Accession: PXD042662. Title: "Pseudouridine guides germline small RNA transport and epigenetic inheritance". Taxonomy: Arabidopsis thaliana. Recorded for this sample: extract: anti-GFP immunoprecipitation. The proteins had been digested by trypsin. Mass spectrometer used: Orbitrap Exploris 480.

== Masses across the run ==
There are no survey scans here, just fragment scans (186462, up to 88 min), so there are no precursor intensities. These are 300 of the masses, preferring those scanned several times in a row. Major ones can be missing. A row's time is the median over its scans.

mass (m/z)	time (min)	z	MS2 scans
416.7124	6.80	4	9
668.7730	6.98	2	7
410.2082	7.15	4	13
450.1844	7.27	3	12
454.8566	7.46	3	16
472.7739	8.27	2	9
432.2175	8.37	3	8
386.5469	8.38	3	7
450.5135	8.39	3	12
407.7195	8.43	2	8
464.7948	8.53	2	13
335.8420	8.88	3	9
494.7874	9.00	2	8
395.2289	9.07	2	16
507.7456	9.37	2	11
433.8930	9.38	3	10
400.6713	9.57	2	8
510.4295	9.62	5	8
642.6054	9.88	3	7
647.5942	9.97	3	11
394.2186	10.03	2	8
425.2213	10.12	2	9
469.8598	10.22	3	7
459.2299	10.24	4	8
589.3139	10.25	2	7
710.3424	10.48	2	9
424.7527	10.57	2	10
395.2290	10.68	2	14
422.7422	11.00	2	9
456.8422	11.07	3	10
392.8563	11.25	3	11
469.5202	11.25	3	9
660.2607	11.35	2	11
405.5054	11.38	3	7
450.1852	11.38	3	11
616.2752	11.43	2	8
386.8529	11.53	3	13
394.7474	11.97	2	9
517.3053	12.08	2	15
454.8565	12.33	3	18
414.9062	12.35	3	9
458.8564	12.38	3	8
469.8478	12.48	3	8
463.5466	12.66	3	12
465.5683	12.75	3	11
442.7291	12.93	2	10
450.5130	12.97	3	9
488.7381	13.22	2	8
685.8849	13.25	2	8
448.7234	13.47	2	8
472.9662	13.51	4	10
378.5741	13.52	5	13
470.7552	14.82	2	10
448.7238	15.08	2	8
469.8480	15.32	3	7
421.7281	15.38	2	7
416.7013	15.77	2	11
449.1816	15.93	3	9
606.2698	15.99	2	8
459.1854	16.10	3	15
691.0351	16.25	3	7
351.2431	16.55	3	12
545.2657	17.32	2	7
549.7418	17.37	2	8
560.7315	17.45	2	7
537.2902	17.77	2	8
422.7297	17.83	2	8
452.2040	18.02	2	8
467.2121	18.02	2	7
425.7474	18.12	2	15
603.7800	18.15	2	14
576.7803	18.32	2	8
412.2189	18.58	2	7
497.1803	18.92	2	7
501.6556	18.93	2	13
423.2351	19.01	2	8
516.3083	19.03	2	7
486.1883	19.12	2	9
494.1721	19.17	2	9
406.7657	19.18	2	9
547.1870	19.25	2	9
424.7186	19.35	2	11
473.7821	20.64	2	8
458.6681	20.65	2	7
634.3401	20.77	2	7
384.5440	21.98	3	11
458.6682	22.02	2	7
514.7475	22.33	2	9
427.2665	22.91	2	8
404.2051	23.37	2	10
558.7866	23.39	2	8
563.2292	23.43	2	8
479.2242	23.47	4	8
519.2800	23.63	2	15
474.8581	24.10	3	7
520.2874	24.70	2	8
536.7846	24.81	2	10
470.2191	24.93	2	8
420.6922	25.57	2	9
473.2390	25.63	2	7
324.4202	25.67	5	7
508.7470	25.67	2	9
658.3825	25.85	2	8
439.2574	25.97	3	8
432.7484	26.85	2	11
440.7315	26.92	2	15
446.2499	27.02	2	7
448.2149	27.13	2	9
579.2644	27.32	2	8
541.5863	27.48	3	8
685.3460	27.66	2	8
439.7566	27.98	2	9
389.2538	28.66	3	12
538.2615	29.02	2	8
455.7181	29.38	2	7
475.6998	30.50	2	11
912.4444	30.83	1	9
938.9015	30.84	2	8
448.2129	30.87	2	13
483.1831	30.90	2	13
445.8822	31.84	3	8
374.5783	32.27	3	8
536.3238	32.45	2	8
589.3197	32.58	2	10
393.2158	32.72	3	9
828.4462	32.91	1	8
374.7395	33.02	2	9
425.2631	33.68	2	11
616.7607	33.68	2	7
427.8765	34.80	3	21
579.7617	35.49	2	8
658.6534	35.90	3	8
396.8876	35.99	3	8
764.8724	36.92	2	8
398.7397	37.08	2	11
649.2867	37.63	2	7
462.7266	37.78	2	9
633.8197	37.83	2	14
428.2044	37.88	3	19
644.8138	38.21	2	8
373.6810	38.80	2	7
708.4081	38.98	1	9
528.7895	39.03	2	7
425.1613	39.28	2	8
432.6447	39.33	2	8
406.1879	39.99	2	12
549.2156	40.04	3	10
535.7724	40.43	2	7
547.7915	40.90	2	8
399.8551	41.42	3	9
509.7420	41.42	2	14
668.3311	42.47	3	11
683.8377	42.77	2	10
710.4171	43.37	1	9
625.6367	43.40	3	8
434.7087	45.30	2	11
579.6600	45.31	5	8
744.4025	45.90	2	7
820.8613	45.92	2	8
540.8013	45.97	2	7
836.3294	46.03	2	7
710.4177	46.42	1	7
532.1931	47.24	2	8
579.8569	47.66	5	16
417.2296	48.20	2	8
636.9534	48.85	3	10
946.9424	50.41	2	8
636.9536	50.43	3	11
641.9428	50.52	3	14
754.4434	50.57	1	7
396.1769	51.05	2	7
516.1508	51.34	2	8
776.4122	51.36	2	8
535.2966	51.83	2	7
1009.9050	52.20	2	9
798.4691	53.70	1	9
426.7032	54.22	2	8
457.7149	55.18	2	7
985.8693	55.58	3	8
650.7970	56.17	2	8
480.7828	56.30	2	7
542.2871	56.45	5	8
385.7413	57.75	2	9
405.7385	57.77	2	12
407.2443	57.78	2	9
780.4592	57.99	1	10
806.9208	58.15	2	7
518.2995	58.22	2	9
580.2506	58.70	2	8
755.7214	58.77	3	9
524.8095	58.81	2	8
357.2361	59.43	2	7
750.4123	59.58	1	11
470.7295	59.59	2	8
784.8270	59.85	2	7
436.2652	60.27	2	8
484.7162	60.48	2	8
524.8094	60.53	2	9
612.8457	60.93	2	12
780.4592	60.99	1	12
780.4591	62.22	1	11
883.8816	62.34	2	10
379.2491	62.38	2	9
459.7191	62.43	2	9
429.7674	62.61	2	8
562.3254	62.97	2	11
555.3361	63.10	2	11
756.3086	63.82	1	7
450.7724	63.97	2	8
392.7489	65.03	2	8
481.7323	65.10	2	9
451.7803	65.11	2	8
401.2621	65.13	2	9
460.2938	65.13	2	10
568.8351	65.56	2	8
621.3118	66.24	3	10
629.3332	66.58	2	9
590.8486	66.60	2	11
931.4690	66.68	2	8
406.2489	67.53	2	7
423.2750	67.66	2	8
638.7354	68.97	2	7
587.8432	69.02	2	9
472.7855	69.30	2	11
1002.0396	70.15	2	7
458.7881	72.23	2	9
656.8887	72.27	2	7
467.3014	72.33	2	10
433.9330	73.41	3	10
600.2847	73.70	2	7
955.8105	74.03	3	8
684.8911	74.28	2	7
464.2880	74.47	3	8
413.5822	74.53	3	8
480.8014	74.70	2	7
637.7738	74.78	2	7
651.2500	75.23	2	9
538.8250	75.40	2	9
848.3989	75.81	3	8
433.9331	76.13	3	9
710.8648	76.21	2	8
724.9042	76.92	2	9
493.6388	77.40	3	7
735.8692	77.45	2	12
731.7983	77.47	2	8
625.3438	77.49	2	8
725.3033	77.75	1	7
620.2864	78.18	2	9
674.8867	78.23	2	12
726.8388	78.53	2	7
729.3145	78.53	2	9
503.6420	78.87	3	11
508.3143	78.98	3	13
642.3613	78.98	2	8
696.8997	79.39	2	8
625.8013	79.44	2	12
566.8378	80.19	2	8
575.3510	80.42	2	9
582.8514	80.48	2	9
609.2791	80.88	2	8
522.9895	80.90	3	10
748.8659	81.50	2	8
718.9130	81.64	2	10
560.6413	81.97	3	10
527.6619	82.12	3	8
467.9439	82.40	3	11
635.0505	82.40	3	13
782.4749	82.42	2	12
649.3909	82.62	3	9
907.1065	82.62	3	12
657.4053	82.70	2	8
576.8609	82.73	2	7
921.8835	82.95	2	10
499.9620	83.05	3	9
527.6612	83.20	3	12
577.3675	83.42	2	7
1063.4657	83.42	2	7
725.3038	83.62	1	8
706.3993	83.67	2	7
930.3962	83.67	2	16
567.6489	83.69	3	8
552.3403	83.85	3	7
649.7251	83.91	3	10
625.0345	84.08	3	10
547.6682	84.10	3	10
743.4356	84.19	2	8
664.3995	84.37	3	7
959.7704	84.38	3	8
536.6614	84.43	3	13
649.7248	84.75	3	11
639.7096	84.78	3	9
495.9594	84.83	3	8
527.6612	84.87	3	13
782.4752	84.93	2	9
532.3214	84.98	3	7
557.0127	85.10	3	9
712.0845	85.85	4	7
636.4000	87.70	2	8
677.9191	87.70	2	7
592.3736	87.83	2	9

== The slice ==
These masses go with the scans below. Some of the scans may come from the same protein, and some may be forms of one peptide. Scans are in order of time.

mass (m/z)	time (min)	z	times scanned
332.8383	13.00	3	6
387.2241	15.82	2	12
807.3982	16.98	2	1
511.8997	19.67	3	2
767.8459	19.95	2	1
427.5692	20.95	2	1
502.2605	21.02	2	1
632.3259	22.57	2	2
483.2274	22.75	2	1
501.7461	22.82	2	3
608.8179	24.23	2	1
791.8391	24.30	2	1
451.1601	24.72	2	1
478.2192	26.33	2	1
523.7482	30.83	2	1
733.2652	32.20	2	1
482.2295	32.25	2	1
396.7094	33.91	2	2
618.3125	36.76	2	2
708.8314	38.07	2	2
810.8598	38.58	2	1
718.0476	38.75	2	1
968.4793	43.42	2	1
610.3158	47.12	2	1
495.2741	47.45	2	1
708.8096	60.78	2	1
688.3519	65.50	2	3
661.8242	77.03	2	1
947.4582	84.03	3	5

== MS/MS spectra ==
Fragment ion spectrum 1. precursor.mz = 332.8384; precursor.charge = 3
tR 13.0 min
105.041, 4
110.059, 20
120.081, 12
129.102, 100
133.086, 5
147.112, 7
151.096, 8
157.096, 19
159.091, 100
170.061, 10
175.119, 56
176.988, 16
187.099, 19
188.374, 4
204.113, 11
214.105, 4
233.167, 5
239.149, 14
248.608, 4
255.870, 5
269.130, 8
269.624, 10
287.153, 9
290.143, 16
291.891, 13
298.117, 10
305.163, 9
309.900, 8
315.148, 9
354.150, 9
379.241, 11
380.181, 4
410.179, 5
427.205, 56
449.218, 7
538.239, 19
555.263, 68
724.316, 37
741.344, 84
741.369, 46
Possible identities:
* VGVWQHDR (99%)
Fragment assignments: 129.102: a2; 157.096: b2; 159.091: Imm-W; 175.119: y1; 214.105: y3 2+; 269.130: y4-H2O 2+; 269.624: y4-NH3 2+; 290.143: y2; 410.179: y3-NH3; 427.205: y3; 449.218: y7 2+; 538.239: y4-NH3; 555.263: y4; 724.316: y5-NH3; 741.344: y5

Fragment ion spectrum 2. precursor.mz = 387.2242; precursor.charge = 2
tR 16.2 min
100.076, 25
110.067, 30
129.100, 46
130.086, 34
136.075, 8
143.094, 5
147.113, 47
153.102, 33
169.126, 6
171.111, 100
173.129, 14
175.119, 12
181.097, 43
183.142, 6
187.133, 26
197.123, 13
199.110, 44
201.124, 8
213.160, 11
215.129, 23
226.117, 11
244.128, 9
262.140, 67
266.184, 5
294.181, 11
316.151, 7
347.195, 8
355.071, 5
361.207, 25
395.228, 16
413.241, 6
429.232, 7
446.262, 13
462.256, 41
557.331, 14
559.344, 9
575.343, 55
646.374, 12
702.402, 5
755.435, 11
Possible identities:
* [Delta:H(2)C(2)]-ATLTVDK (80%)
Fragment assignments: 130.086: y1-NH3; 147.113: y1; 171.111: a2; 173.129: int TV-CO; 181.097: b2-H2O; 199.110: b2; 201.124: int TV; 244.128: y2-H2O; 262.140: y2; 294.181: b3-H2O; 316.151: int TVD; 361.207: y3; 395.228: b4-H2O; 413.241: b4; 429.232: int LTVD; 462.256: y4; 557.331: y5-H2O; 575.343: y5

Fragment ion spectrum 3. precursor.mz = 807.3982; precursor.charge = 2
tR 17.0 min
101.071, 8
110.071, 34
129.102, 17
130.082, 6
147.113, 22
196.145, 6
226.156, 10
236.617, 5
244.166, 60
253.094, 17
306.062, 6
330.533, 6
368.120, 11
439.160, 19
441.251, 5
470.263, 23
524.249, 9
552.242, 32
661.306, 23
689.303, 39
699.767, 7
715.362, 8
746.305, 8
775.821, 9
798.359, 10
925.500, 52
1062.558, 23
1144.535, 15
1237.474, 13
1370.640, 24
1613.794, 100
Possible identities:
* HDDAIHPLSSAPEPK (99%)
Fragment assignments: 110.071: Imm-H; 129.102: y1-H2O; 147.113: y1; 226.156: y2-H2O; 244.166: y2; 253.094: b2; 368.120: b3; 439.160: b4; 470.263: y4; 524.249: a5; 552.242: b5; 661.306: a6; 689.303: b6; 715.362: y7; 925.500: y9; 1062.558: y10; 1144.535: b11; 1370.640: b13; 1613.794: precursor

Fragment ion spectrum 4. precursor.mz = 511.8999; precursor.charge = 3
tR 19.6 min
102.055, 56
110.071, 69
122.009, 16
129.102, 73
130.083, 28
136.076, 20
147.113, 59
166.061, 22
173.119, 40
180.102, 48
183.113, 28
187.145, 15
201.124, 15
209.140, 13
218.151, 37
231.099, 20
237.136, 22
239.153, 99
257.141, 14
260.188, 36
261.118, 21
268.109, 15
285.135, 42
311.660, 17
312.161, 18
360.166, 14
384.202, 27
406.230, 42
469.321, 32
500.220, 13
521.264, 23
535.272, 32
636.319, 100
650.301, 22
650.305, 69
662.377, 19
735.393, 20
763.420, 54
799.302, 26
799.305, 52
Possible identities:
* FHVHEC[Methylthio]VTESTAK (99%)
Fragment assignments: 102.055: Imm-E; 110.071: Imm-H; 129.102: y1-H2O; 147.113: y1; 201.124: y2-NH3; 209.140: int HV-CO; 218.151: y2; 231.099: int TE; 237.136: int HV; 257.141: a2; 285.135: b2; 384.202: b3; 406.230: y4; 500.220: b8 2+; 521.264: b4; 535.272: y5; 636.319: y6; 650.305: b5; 735.393: y7; 799.302: b6

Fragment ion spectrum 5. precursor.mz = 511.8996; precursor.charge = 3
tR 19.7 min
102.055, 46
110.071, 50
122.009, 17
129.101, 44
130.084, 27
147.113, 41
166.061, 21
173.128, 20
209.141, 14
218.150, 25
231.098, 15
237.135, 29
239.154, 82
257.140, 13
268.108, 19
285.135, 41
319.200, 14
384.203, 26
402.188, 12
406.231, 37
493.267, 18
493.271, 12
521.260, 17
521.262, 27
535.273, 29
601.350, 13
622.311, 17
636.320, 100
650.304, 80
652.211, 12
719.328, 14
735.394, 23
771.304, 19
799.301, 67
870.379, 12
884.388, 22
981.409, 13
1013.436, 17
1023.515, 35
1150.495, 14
Same precursor as scan 4 and at about the same time. The peaks in common include scan 4's b5, b6, y1, y2, y4, y5, y6 and y7.
Possible identities:
* FHVHEC[Methylthio]VTESTAK (99%)
Fragment assignments: 102.055: Imm-E; 110.071: Imm-H; 129.101: y1-H2O; 130.084: y1-NH3; 147.113: y1; 209.141: int HV-CO; 218.150: y2; 231.098: int TE; 237.135: int HV; 257.140: a2; 285.135: b2; 319.200: y3; 384.203: b3; 406.231: y4; 493.267: a4; 521.262: b4; 535.273: y5; 622.311: a5; 636.320: y6; 650.304: b5; 735.394: y7; 771.304: a6; 799.301: b6; 884.388: y8; 981.409: b8-H2O; 1013.436: y9; 1150.495: y10

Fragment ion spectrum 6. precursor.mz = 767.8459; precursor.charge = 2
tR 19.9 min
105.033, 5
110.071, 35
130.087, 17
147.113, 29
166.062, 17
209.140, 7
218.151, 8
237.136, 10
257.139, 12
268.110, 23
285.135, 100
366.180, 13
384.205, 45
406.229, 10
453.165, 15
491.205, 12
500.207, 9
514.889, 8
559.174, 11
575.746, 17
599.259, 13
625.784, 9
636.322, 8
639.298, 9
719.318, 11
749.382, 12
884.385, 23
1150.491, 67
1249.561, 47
Possible identities:
* FHVHEC[Methylthio]VTESTAK selected as M+1 (99%)
Fragment assignments: 110.071: Imm-H; 130.087: y1-NH3; 147.113: y1; 209.140: int HV-CO; 218.151: y2; 237.136: int HV; 257.139: a2; 285.135: b2; 366.180: int VHE; 384.205: b3; 406.229: y4; 491.205: b8-H2O 2+; 500.207: b8 2+; 575.746: y10 2+; 636.322: y6; 884.385: y8; 1150.491: y10; 1249.561: y11

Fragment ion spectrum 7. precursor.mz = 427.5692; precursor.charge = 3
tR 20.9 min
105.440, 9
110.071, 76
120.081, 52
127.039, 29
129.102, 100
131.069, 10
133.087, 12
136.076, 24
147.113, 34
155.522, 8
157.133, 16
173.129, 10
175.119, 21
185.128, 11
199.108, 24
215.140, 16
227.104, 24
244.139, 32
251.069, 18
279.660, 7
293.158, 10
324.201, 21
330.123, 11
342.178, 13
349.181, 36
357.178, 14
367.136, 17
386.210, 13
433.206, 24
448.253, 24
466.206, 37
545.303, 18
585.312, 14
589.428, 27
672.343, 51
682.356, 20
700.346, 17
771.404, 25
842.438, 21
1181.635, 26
Possible identities:
* VPEIAVSHVSSR (99%)
Fragment assignments: 110.071: Imm-H; 175.119: y1; 244.139: y2-H2O; 293.158: y5 2+; 349.181: y3; 386.210: y7 2+; 448.253: y4; 585.312: y5; 672.343: y6; 771.404: y7; 842.438: y8; 1181.635: y11

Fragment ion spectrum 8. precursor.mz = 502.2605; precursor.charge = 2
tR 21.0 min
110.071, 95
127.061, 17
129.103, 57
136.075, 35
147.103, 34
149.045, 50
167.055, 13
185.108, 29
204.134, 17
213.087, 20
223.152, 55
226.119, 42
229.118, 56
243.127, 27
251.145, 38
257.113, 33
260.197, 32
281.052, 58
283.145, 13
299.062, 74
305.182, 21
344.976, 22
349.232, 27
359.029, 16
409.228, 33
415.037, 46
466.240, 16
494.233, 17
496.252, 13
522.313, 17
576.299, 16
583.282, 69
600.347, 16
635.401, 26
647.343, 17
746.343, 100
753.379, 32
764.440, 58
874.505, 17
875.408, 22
Possible identities:
* HIGYDLTGK (90%)
Fragment assignments: 110.071: Imm-H; 129.103: y1-H2O; 136.075: Imm-Y; 204.134: y2; 223.152: a2; 305.182: y3; 753.379: y7

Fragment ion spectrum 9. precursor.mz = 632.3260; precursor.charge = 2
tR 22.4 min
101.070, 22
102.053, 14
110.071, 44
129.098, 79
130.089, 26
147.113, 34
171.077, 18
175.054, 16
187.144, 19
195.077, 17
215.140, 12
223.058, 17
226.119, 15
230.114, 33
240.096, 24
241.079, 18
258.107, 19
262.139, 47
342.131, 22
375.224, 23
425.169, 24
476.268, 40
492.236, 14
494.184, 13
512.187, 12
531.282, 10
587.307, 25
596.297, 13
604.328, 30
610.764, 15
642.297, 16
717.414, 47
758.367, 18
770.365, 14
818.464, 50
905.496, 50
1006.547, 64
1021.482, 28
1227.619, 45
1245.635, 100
Possible identities:
* QETSTLQTLDK (99%)
Fragment assignments: 101.070: a1; 147.113: y1; 187.144: int TL-CO; 215.140: int TL; 230.114: a2; 240.096: b2-H2O; 241.079: b2-NH3; 258.107: b2; 262.139: y2; 342.131: b3-NH3; 375.224: y3; 476.268: y4; 587.307: y5-NH3; 604.328: y5; 717.414: y6; 770.365: b7-H2O; 818.464: y7; 905.496: y8; 1006.547: y9

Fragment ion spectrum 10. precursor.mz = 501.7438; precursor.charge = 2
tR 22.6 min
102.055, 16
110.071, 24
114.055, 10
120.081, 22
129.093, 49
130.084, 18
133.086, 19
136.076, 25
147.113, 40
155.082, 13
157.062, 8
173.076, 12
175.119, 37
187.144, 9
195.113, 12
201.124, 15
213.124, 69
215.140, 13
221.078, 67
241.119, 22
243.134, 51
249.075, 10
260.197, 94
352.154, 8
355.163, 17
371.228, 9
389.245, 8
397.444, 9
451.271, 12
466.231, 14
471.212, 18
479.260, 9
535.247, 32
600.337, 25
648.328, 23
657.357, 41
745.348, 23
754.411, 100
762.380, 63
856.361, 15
Possible identities:
* C[Methylthio]VPGPNIEK (85%)
Fragment assignments: 102.055: Imm-E; 130.084: y1-NH3; 147.113: y1; 221.078: a2; 249.075: b2; 371.228: y3-H2O; 389.245: y3; 479.260: int PGPNI; 600.337: y5; 657.357: y6; 754.411: y7; 856.361: b8

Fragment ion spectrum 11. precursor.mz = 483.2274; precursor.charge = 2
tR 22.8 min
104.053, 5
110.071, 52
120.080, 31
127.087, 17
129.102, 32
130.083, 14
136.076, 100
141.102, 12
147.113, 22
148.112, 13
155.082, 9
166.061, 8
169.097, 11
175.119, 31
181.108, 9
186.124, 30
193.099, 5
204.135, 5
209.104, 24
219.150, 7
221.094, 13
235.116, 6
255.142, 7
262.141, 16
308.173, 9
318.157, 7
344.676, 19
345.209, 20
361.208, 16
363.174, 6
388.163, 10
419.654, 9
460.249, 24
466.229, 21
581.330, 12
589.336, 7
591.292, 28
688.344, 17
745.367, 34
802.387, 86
Possible identities:
* YGGPMDVAR (99%)
Fragment assignments: 104.053: Imm-M; 127.087: int GP-CO; 136.076: Imm-Y; 155.082: int GP; 175.119: y1; 193.099: a2; 221.094: b2; 344.676: y6 2+; 460.249: y4; 591.292: y5; 688.344: y6; 745.367: y7; 802.387: y8

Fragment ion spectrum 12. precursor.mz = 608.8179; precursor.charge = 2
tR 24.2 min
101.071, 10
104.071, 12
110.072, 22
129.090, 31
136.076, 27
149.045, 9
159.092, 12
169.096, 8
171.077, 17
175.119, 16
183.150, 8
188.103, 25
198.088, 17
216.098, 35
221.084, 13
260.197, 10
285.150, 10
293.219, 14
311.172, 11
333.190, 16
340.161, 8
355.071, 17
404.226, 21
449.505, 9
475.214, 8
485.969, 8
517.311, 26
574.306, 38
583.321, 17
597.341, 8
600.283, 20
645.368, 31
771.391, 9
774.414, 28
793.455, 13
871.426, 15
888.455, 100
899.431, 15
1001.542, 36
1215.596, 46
Possible identities:
* NTLNEQLASAR (99%)
Fragment assignments: 101.071: Imm-Q; 175.119: y1; 188.103: a2; 198.088: b2-H2O; 216.098: b2; 311.172: b3-H2O; 333.190: y3; 404.226: y4; 517.311: y5; 645.368: y6; 774.414: y7; 871.426: y8-NH3; 888.455: y8; 1001.542: y9

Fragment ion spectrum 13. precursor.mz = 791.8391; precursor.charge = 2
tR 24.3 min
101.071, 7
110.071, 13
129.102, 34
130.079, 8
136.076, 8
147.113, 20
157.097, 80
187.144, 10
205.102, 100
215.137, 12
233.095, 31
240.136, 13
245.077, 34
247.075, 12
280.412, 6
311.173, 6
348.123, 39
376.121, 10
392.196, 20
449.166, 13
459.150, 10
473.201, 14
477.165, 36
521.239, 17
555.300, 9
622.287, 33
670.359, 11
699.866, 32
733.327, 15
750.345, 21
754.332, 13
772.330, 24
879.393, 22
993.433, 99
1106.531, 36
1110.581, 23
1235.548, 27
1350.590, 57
Possible identities:
* TMDEINEQTENMK (99%)
Fragment assignments: 101.071: Imm-Q; 129.102: y1-H2O; 147.113: y1; 205.102: a2; 233.095: b2; 245.077: int DE; 247.075: int MD; 348.123: b3; 392.196: y3; 459.150: b4-H2O; 473.201: int NEQT; 477.165: b4; 521.239: y4; 622.287: y5; 750.345: y6; 879.393: y7; 993.433: y8; 1235.548: y10; 1350.590: y11

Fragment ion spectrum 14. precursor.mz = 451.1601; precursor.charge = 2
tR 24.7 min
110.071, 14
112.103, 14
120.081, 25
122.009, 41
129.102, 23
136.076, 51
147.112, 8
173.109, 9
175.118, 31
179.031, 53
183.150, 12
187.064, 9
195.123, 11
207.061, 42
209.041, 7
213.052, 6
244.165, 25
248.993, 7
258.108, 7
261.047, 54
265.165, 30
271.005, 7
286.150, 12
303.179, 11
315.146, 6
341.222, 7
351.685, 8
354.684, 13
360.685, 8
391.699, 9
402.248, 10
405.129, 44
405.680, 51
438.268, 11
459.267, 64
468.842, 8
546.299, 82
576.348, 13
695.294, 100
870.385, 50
Possible identities:
* GC[Methylthio]C[Methylthio]SGVQR (99%)
Fragment assignments: 175.118: y1; 179.031: a2; 286.150: y2-NH3; 303.179: y2; 402.248: y3; 459.267: y4; 546.299: y5; 695.294: y6

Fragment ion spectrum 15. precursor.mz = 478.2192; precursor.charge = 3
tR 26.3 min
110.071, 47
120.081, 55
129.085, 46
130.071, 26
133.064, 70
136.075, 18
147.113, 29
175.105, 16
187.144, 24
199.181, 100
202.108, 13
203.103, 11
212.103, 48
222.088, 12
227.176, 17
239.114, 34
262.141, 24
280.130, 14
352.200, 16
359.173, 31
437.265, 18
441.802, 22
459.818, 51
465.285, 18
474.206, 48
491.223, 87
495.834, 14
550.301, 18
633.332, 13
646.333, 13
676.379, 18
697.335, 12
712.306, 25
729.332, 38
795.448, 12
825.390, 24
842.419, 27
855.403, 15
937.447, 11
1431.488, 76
Possible identities: unassigned

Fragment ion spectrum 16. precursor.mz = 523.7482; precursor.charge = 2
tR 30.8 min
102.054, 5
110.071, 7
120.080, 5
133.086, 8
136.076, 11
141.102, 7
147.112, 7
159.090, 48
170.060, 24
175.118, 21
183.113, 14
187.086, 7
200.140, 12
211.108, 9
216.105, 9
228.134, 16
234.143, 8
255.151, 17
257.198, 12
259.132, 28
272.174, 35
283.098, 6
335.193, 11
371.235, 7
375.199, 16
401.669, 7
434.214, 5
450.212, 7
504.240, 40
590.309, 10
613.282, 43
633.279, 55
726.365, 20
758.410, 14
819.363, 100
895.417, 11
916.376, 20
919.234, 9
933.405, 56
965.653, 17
Possible identities:
* INWEEAER (99%)
Fragment assignments: 102.054: Imm-E; 159.090: Imm-W; 175.118: y1; 200.140: a2; 211.108: b2-NH3; 228.134: b2; 375.199: y3; 401.669: y6-NH3 2+; 504.240: y4; 633.279: y5; 819.363: y6; 916.376: y7-NH3; 933.405: y7

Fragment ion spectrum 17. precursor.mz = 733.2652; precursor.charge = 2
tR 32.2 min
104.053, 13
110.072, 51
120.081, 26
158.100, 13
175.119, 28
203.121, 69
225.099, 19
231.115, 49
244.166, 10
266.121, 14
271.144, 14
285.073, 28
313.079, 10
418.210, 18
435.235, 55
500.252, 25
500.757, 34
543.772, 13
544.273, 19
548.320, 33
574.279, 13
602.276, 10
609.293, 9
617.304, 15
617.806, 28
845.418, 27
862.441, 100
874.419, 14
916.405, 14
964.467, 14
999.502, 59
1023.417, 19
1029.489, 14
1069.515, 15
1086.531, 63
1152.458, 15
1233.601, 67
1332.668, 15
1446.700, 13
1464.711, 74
Possible identities:
* C[Methylthio]YEC[Methylthio]GETGHFAR selected as M+1 (75%)
Fragment assignments: 110.072: Imm-H; 120.081: Imm-F; 175.119: y1; 285.073: a2; 874.419: y8; 1023.417: y9; 1152.458: y10

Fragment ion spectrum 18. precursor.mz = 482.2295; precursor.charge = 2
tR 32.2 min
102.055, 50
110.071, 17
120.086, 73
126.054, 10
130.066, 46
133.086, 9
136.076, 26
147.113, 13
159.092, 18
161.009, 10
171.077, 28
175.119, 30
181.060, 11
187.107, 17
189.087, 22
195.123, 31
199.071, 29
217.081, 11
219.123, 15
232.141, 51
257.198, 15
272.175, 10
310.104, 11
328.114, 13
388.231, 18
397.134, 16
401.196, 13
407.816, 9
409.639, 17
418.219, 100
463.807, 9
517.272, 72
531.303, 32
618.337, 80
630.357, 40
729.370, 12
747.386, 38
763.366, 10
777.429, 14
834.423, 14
Possible identities:
* ESESLWGR (99%)
Fragment assignments: 102.055: a1; 159.092: Imm-W; 175.119: y1; 189.087: a2; 199.071: b2-H2O; 217.081: b2; 232.141: y2; 328.114: b3-H2O; 401.196: y3-NH3; 418.219: y3; 531.303: y4; 618.337: y5; 729.370: y6-H2O; 747.386: y6; 834.423: y7

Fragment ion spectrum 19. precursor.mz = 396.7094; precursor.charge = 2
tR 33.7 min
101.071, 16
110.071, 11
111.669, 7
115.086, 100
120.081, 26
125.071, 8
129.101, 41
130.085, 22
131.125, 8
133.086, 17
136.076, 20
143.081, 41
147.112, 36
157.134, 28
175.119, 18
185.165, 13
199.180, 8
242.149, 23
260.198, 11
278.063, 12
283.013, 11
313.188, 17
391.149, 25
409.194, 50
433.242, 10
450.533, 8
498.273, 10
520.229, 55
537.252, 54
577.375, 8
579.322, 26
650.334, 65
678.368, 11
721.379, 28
Possible identities:
* AAIQC[Methylthio]LK (99%)
Fragment assignments: 101.071: Imm-Q; 115.086: a2; 125.071: b2-H2O; 129.101: y1-H2O; 130.085: y1-NH3; 143.081: b2; 147.112: y1; 242.149: int IQ; 260.198: y2; 278.063: int QC[Methylthio]; 313.188: int AIQ; 391.149: int IQC[Methylthio]; 409.194: y3; 520.229: y4-NH3; 537.252: y4; 650.334: y5; 721.379: y6

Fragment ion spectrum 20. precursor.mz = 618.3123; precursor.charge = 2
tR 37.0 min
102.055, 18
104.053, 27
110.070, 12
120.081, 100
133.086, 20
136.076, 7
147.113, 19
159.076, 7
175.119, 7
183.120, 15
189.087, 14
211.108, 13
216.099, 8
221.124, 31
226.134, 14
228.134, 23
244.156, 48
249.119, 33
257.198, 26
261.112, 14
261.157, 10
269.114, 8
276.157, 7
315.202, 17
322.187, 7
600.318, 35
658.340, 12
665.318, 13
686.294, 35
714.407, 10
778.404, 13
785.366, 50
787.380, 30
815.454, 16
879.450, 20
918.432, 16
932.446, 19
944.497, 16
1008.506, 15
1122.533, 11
Possible identities:
* LNETLEM[Oxidation]LEK (99%)
Fragment assignments: 102.055: Imm-E; 104.053: Imm-M; 147.113: y1; 211.108: b2-NH3; 228.134: b2; 276.157: y2; 665.318: y5; 714.407: y6-CH4SO; 778.404: y6; 815.454: y7-CH4SO; 879.450: y7; 944.497: y8-CH4SO; 1122.533: y9

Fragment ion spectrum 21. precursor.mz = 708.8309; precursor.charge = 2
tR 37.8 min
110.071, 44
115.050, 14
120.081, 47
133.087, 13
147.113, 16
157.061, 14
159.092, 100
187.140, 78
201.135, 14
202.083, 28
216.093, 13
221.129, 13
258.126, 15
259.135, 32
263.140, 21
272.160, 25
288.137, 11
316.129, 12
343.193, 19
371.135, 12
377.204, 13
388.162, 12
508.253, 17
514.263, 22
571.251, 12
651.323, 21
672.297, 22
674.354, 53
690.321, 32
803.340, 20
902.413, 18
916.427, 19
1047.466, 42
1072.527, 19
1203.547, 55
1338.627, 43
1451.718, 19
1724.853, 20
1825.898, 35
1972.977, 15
Possible identities:
* NPRYTGSMDAFR selected as M+2 (50%)
Fragment assignments: 120.081: Imm-F; 508.253: y4; 672.297: b6-NH3; 1047.466: y9; 1203.547: y10

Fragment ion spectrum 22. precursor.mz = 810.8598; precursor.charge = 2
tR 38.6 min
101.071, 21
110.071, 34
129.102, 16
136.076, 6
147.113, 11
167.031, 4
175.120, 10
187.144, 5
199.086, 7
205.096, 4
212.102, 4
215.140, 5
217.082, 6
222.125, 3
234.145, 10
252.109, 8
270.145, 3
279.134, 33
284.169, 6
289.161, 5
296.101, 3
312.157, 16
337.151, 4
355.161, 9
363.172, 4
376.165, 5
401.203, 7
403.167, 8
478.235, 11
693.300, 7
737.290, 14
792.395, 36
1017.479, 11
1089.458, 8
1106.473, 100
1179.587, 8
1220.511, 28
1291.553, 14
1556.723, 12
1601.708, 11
Possible identities:
* DTIANPNLTNC[Methylthio]ENR (90%)
Fragment assignments: 175.120: y1; 217.082: b2; 289.161: y2; 312.157: b3-H2O; 401.203: b4; 1089.458: y9-NH3; 1106.473: y9; 1220.511: y10; 1291.553: y11

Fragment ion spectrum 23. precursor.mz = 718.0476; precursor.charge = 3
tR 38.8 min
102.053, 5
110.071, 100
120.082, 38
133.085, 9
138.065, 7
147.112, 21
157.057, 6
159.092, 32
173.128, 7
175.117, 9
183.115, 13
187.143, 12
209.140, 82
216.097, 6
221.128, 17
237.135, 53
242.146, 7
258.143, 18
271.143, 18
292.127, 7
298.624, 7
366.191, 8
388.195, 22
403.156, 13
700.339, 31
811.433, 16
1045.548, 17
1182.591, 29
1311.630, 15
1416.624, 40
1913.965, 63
Possible identities:
* HVFGSLVVEHAYHLGSAAQK selected as M+2 (90%)
Fragment assignments: 102.053: Imm-E; 110.071: Imm-H; 120.082: Imm-F; 147.112: y1; 209.140: a2; 216.097: int GSA; 237.135: b2; 258.143: y2-NH3; 292.127: int FGS; 366.191: b3-H2O; 811.433: y8; 1045.548: y10; 1182.591: y11; 1311.630: y12; 1913.965: y18

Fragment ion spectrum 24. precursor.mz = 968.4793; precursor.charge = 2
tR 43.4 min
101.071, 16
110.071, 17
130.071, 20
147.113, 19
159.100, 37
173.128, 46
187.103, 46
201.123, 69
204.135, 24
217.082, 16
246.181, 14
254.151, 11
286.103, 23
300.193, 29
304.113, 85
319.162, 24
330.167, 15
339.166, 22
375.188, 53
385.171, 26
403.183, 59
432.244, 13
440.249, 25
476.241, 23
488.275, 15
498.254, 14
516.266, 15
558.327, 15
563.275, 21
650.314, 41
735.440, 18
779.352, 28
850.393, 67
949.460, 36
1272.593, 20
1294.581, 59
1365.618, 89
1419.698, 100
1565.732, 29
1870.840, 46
Possible identities:
* TVVASIADETVAESSGTGNK (99%)
Fragment assignments: 147.113: y1; 173.128: a2; 201.123: b2; 217.082: int ES; 300.193: b3; 330.167: int ETV; 440.249: b5-H2O; 476.241: y5; 563.275: y6; 650.314: y7; 779.352: y8; 850.393: y9; 949.460: y10; 1294.581: y13; 1365.618: y14; 1565.732: y16
Probably co-isolated: TSDVIGSDEGTHFTLQVK, charge 2, m/z 967.48; its peaks: 246.181: y2; 304.113: b3; 403.183: b4; 516.266: b5; 735.440: y6

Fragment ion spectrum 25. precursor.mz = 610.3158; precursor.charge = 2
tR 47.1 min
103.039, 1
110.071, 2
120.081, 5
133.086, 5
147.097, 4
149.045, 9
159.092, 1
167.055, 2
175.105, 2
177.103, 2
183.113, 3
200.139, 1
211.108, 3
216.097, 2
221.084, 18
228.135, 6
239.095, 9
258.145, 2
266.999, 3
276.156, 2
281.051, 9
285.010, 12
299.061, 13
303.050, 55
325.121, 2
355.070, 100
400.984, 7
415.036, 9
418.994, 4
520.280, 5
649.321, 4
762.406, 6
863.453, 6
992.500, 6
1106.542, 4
Compared with scan 20, the neutral mass is about 15.99 Da lighter. Recurring here: scan 20's b2 and y2. Shifted by that mass: that scan's y5 to 649.321, y6 to 762.406, y7 to 863.453, y9 to 1106.542.
Possible identities:
* LNETLEMLEK (90%)
Fragment assignments: 200.139: a2; 211.108: b2-NH3; 228.135: b2; 258.145: y2-H2O; 276.156: y2; 520.280: y4; 649.321: y5; 762.406: y6; 863.453: y7; 992.500: y8; 1106.542: y9

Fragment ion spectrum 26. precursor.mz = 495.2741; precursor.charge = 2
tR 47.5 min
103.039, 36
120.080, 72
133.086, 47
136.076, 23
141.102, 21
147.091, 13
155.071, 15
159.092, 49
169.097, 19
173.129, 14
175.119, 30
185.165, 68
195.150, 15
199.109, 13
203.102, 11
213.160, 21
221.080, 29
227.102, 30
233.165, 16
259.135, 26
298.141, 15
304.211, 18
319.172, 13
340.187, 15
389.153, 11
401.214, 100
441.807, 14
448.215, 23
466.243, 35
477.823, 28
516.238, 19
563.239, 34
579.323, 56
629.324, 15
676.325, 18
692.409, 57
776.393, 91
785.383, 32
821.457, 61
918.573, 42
Possible identities:
* APELLFGSR (99%)
Fragment assignments: 120.080: Imm-F; 141.102: a2; 169.097: b2; 175.119: y1; 298.141: b3; 319.172: y3; 340.187: int PEL; 466.243: y4; 579.323: y5; 692.409: y6; 821.457: y7

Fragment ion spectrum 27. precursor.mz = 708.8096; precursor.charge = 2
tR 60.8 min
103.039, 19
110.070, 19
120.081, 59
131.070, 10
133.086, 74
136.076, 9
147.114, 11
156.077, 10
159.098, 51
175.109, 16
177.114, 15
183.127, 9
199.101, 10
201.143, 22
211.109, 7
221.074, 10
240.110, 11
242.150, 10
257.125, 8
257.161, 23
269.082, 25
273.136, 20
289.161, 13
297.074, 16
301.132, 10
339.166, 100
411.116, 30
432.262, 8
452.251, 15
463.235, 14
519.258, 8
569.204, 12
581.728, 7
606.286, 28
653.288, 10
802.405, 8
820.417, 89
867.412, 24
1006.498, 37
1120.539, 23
Possible identities:
* FC[Methylthio]NWITSTENR (90%)
Fragment assignments: 120.081: Imm-F; 289.161: y2; 297.074: b2; 411.116: b3; 519.258: y4; 606.286: y5; 802.405: y7-H2O; 820.417: y7; 1006.498: y8; 1120.539: y9

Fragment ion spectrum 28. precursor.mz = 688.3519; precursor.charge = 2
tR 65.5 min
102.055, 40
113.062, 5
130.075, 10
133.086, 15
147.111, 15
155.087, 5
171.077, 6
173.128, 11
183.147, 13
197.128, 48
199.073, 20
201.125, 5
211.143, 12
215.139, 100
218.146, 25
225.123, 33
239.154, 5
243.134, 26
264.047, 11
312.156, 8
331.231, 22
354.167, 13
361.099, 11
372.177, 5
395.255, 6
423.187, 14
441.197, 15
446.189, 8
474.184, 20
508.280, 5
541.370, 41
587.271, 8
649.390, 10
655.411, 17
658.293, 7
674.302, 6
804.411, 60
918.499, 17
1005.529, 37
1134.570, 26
Possible identities:
* ELESIC[Methylthio]NPIIAK (99%)
Fragment assignments: 102.055: a1; 147.111: y1; 183.147: int PI-CO; 201.125: y2-NH3; 211.143: int PI; 215.139: a2; 218.146: y2; 225.123: b2-H2O; 243.134: b2; 264.047: int C[Methylthio]N; 331.231: y3; 354.167: b3-H2O; 361.099: int C[Methylthio]NP; 372.177: b3; 441.197: b4-H2O; 474.184: int IC[Methylthio]NP; 541.370: y5; 655.411: y6; 804.411: y7

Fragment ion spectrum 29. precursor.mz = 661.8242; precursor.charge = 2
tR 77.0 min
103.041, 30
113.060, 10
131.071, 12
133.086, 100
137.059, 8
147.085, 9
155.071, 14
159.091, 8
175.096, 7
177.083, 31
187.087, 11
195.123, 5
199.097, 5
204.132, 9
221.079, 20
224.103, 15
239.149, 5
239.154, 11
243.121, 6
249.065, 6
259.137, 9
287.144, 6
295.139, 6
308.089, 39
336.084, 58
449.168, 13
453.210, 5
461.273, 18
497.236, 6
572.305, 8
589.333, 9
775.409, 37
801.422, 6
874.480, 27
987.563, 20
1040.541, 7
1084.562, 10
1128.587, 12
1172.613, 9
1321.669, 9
Possible identities:
* C[Methylthio]WLVWQGSIGK (99%)
Fragment assignments: 159.091: Imm-W; 204.132: y2; 308.089: a2; 336.084: b2; 449.168: b3; 461.273: y5; 572.305: y6-NH3; 589.333: y6; 775.409: y7; 874.480: y8; 987.563: y9

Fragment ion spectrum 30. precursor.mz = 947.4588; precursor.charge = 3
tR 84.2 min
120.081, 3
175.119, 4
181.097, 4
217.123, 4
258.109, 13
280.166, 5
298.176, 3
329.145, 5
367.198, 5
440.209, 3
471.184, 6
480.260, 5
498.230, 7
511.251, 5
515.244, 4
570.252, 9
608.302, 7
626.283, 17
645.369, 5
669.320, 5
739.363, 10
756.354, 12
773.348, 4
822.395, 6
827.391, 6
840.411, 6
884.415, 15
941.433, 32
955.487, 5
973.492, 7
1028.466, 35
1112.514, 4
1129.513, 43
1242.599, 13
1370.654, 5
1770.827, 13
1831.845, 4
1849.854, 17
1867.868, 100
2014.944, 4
Possible identities:
* ARARPEDEEEPSPPQGLPGSAIHN[Deamidated]ER (35%)
Fragment assignments: 175.119: y1; 669.320: y5; 827.391: y7; 884.415: y8

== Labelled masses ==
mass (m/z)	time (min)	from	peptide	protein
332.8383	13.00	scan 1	VGVWQHDR	HSP70-1 (or a close relative)
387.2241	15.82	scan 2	[Delta:H(2)C(2)]-ATLTVDK (uncertain)	-
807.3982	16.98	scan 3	HDDAIHPLSSAPEPK	BOP1
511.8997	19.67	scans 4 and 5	FHVHEC[Methylthio]VTESTAK	RDM16
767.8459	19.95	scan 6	FHVHEC[Methylthio]VTESTAK selected as M+1	RDM16
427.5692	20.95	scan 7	VPEIAVSHVSSR	APUM24
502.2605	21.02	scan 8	HIGYDLTGK	BOP1
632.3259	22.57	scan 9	QETSTLQTLDK	VPS32.1
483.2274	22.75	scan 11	YGGPMDVAR	BOU
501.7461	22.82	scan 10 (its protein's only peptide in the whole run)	C[Methylthio]VPGPNIEK	SVR3 (rests on one peptide)
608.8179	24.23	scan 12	NTLNEQLASAR	TOL5
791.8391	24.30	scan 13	TMDEINEQTENMK	VPS32.1 (or a close relative)
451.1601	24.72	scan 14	GC[Methylthio]C[Methylthio]SGVQR	LTP5
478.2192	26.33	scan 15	unassigned	-
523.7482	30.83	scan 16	INWEEAER	RDM16
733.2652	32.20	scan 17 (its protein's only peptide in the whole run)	C[Methylthio]YEC[Methylthio]GETGHFAR selected as M+1 (uncertain)	RSZ22, if the peptide is right (rests on one peptide)
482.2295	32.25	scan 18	ESESLWGR	psbA
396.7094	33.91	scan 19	AAIQC[Methylthio]LK	VPS32.1 (or a close relative)
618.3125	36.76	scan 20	LNETLEM[Oxidation]LEK	VPS32.1 (or a close relative)
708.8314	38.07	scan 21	NPRYTGSMDAFR selected as M+2 (uncertain)	BOU, if the peptide is right
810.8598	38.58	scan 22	DTIANPNLTNC[Methylthio]ENR	CYP26-2
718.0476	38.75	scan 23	HVFGSLVVEHAYHLGSAAQK selected as M+2	APUM24
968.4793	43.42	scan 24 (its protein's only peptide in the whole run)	TVVASIADETVAESSGTGNK	UGT80A2 (rests on one peptide)
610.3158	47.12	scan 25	LNETLEMLEK	VPS32.1 (or a close relative)
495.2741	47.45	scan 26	APELLFGSR	CDKD-2
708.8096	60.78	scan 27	FC[Methylthio]NWITSTENR	psbA
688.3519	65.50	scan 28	ELESIC[Methylthio]NPIIAK	HSP70-1 (or a close relative)
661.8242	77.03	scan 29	C[Methylthio]WLVWQGSIGK	RDM16
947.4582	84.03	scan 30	ARARPEDEEEPSPPQGLPGSAIHN[Deamidated]ER (only a guess)	TOL5, if the peptide is right

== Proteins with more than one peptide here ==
- Scans 1 and 28: 2 peptides of Heat shock 70 kDa protein 1 (HSP70-1, P22953). These scans cover residues 21-28 and 604-615 of its 651 residues. Each could also come from a close relative.
- Scans 3 and 8: 2 peptides of Ribosome biogenesis protein BOP1 homolog (BOP1, F4IH25). These scans cover residues 162-170 and 241-255 of its 753 residues.
- Scans 4, 5, 6, 16 and 29: 3 peptides of Protein RDM16 (RDM16, Q9C7E7). These scans cover residues 713-720, 737-747 and 753-765 of its 786 residues.
- Scans 7 and 23: 2 peptides of Pumilio homolog 24 (APUM24, Q9LRZ3). These scans cover residues 123-134 and 201-220 of its 641 residues.
- Scans 9, 13, 19, 20 and 25: 4 peptides of Vacuolar protein sorting-associated protein 32 homolog 1 (VPS32.1, O82197). These scans cover residues 12-32, 59-65 and 126-138 of its 213 residues. 3 of the peptides could also come from a close relative.
- Scans 18 and 27: 2 peptides of Photosystem II protein D1 (psbA, P83755). These scans cover residues 9-27 of its 353 residues.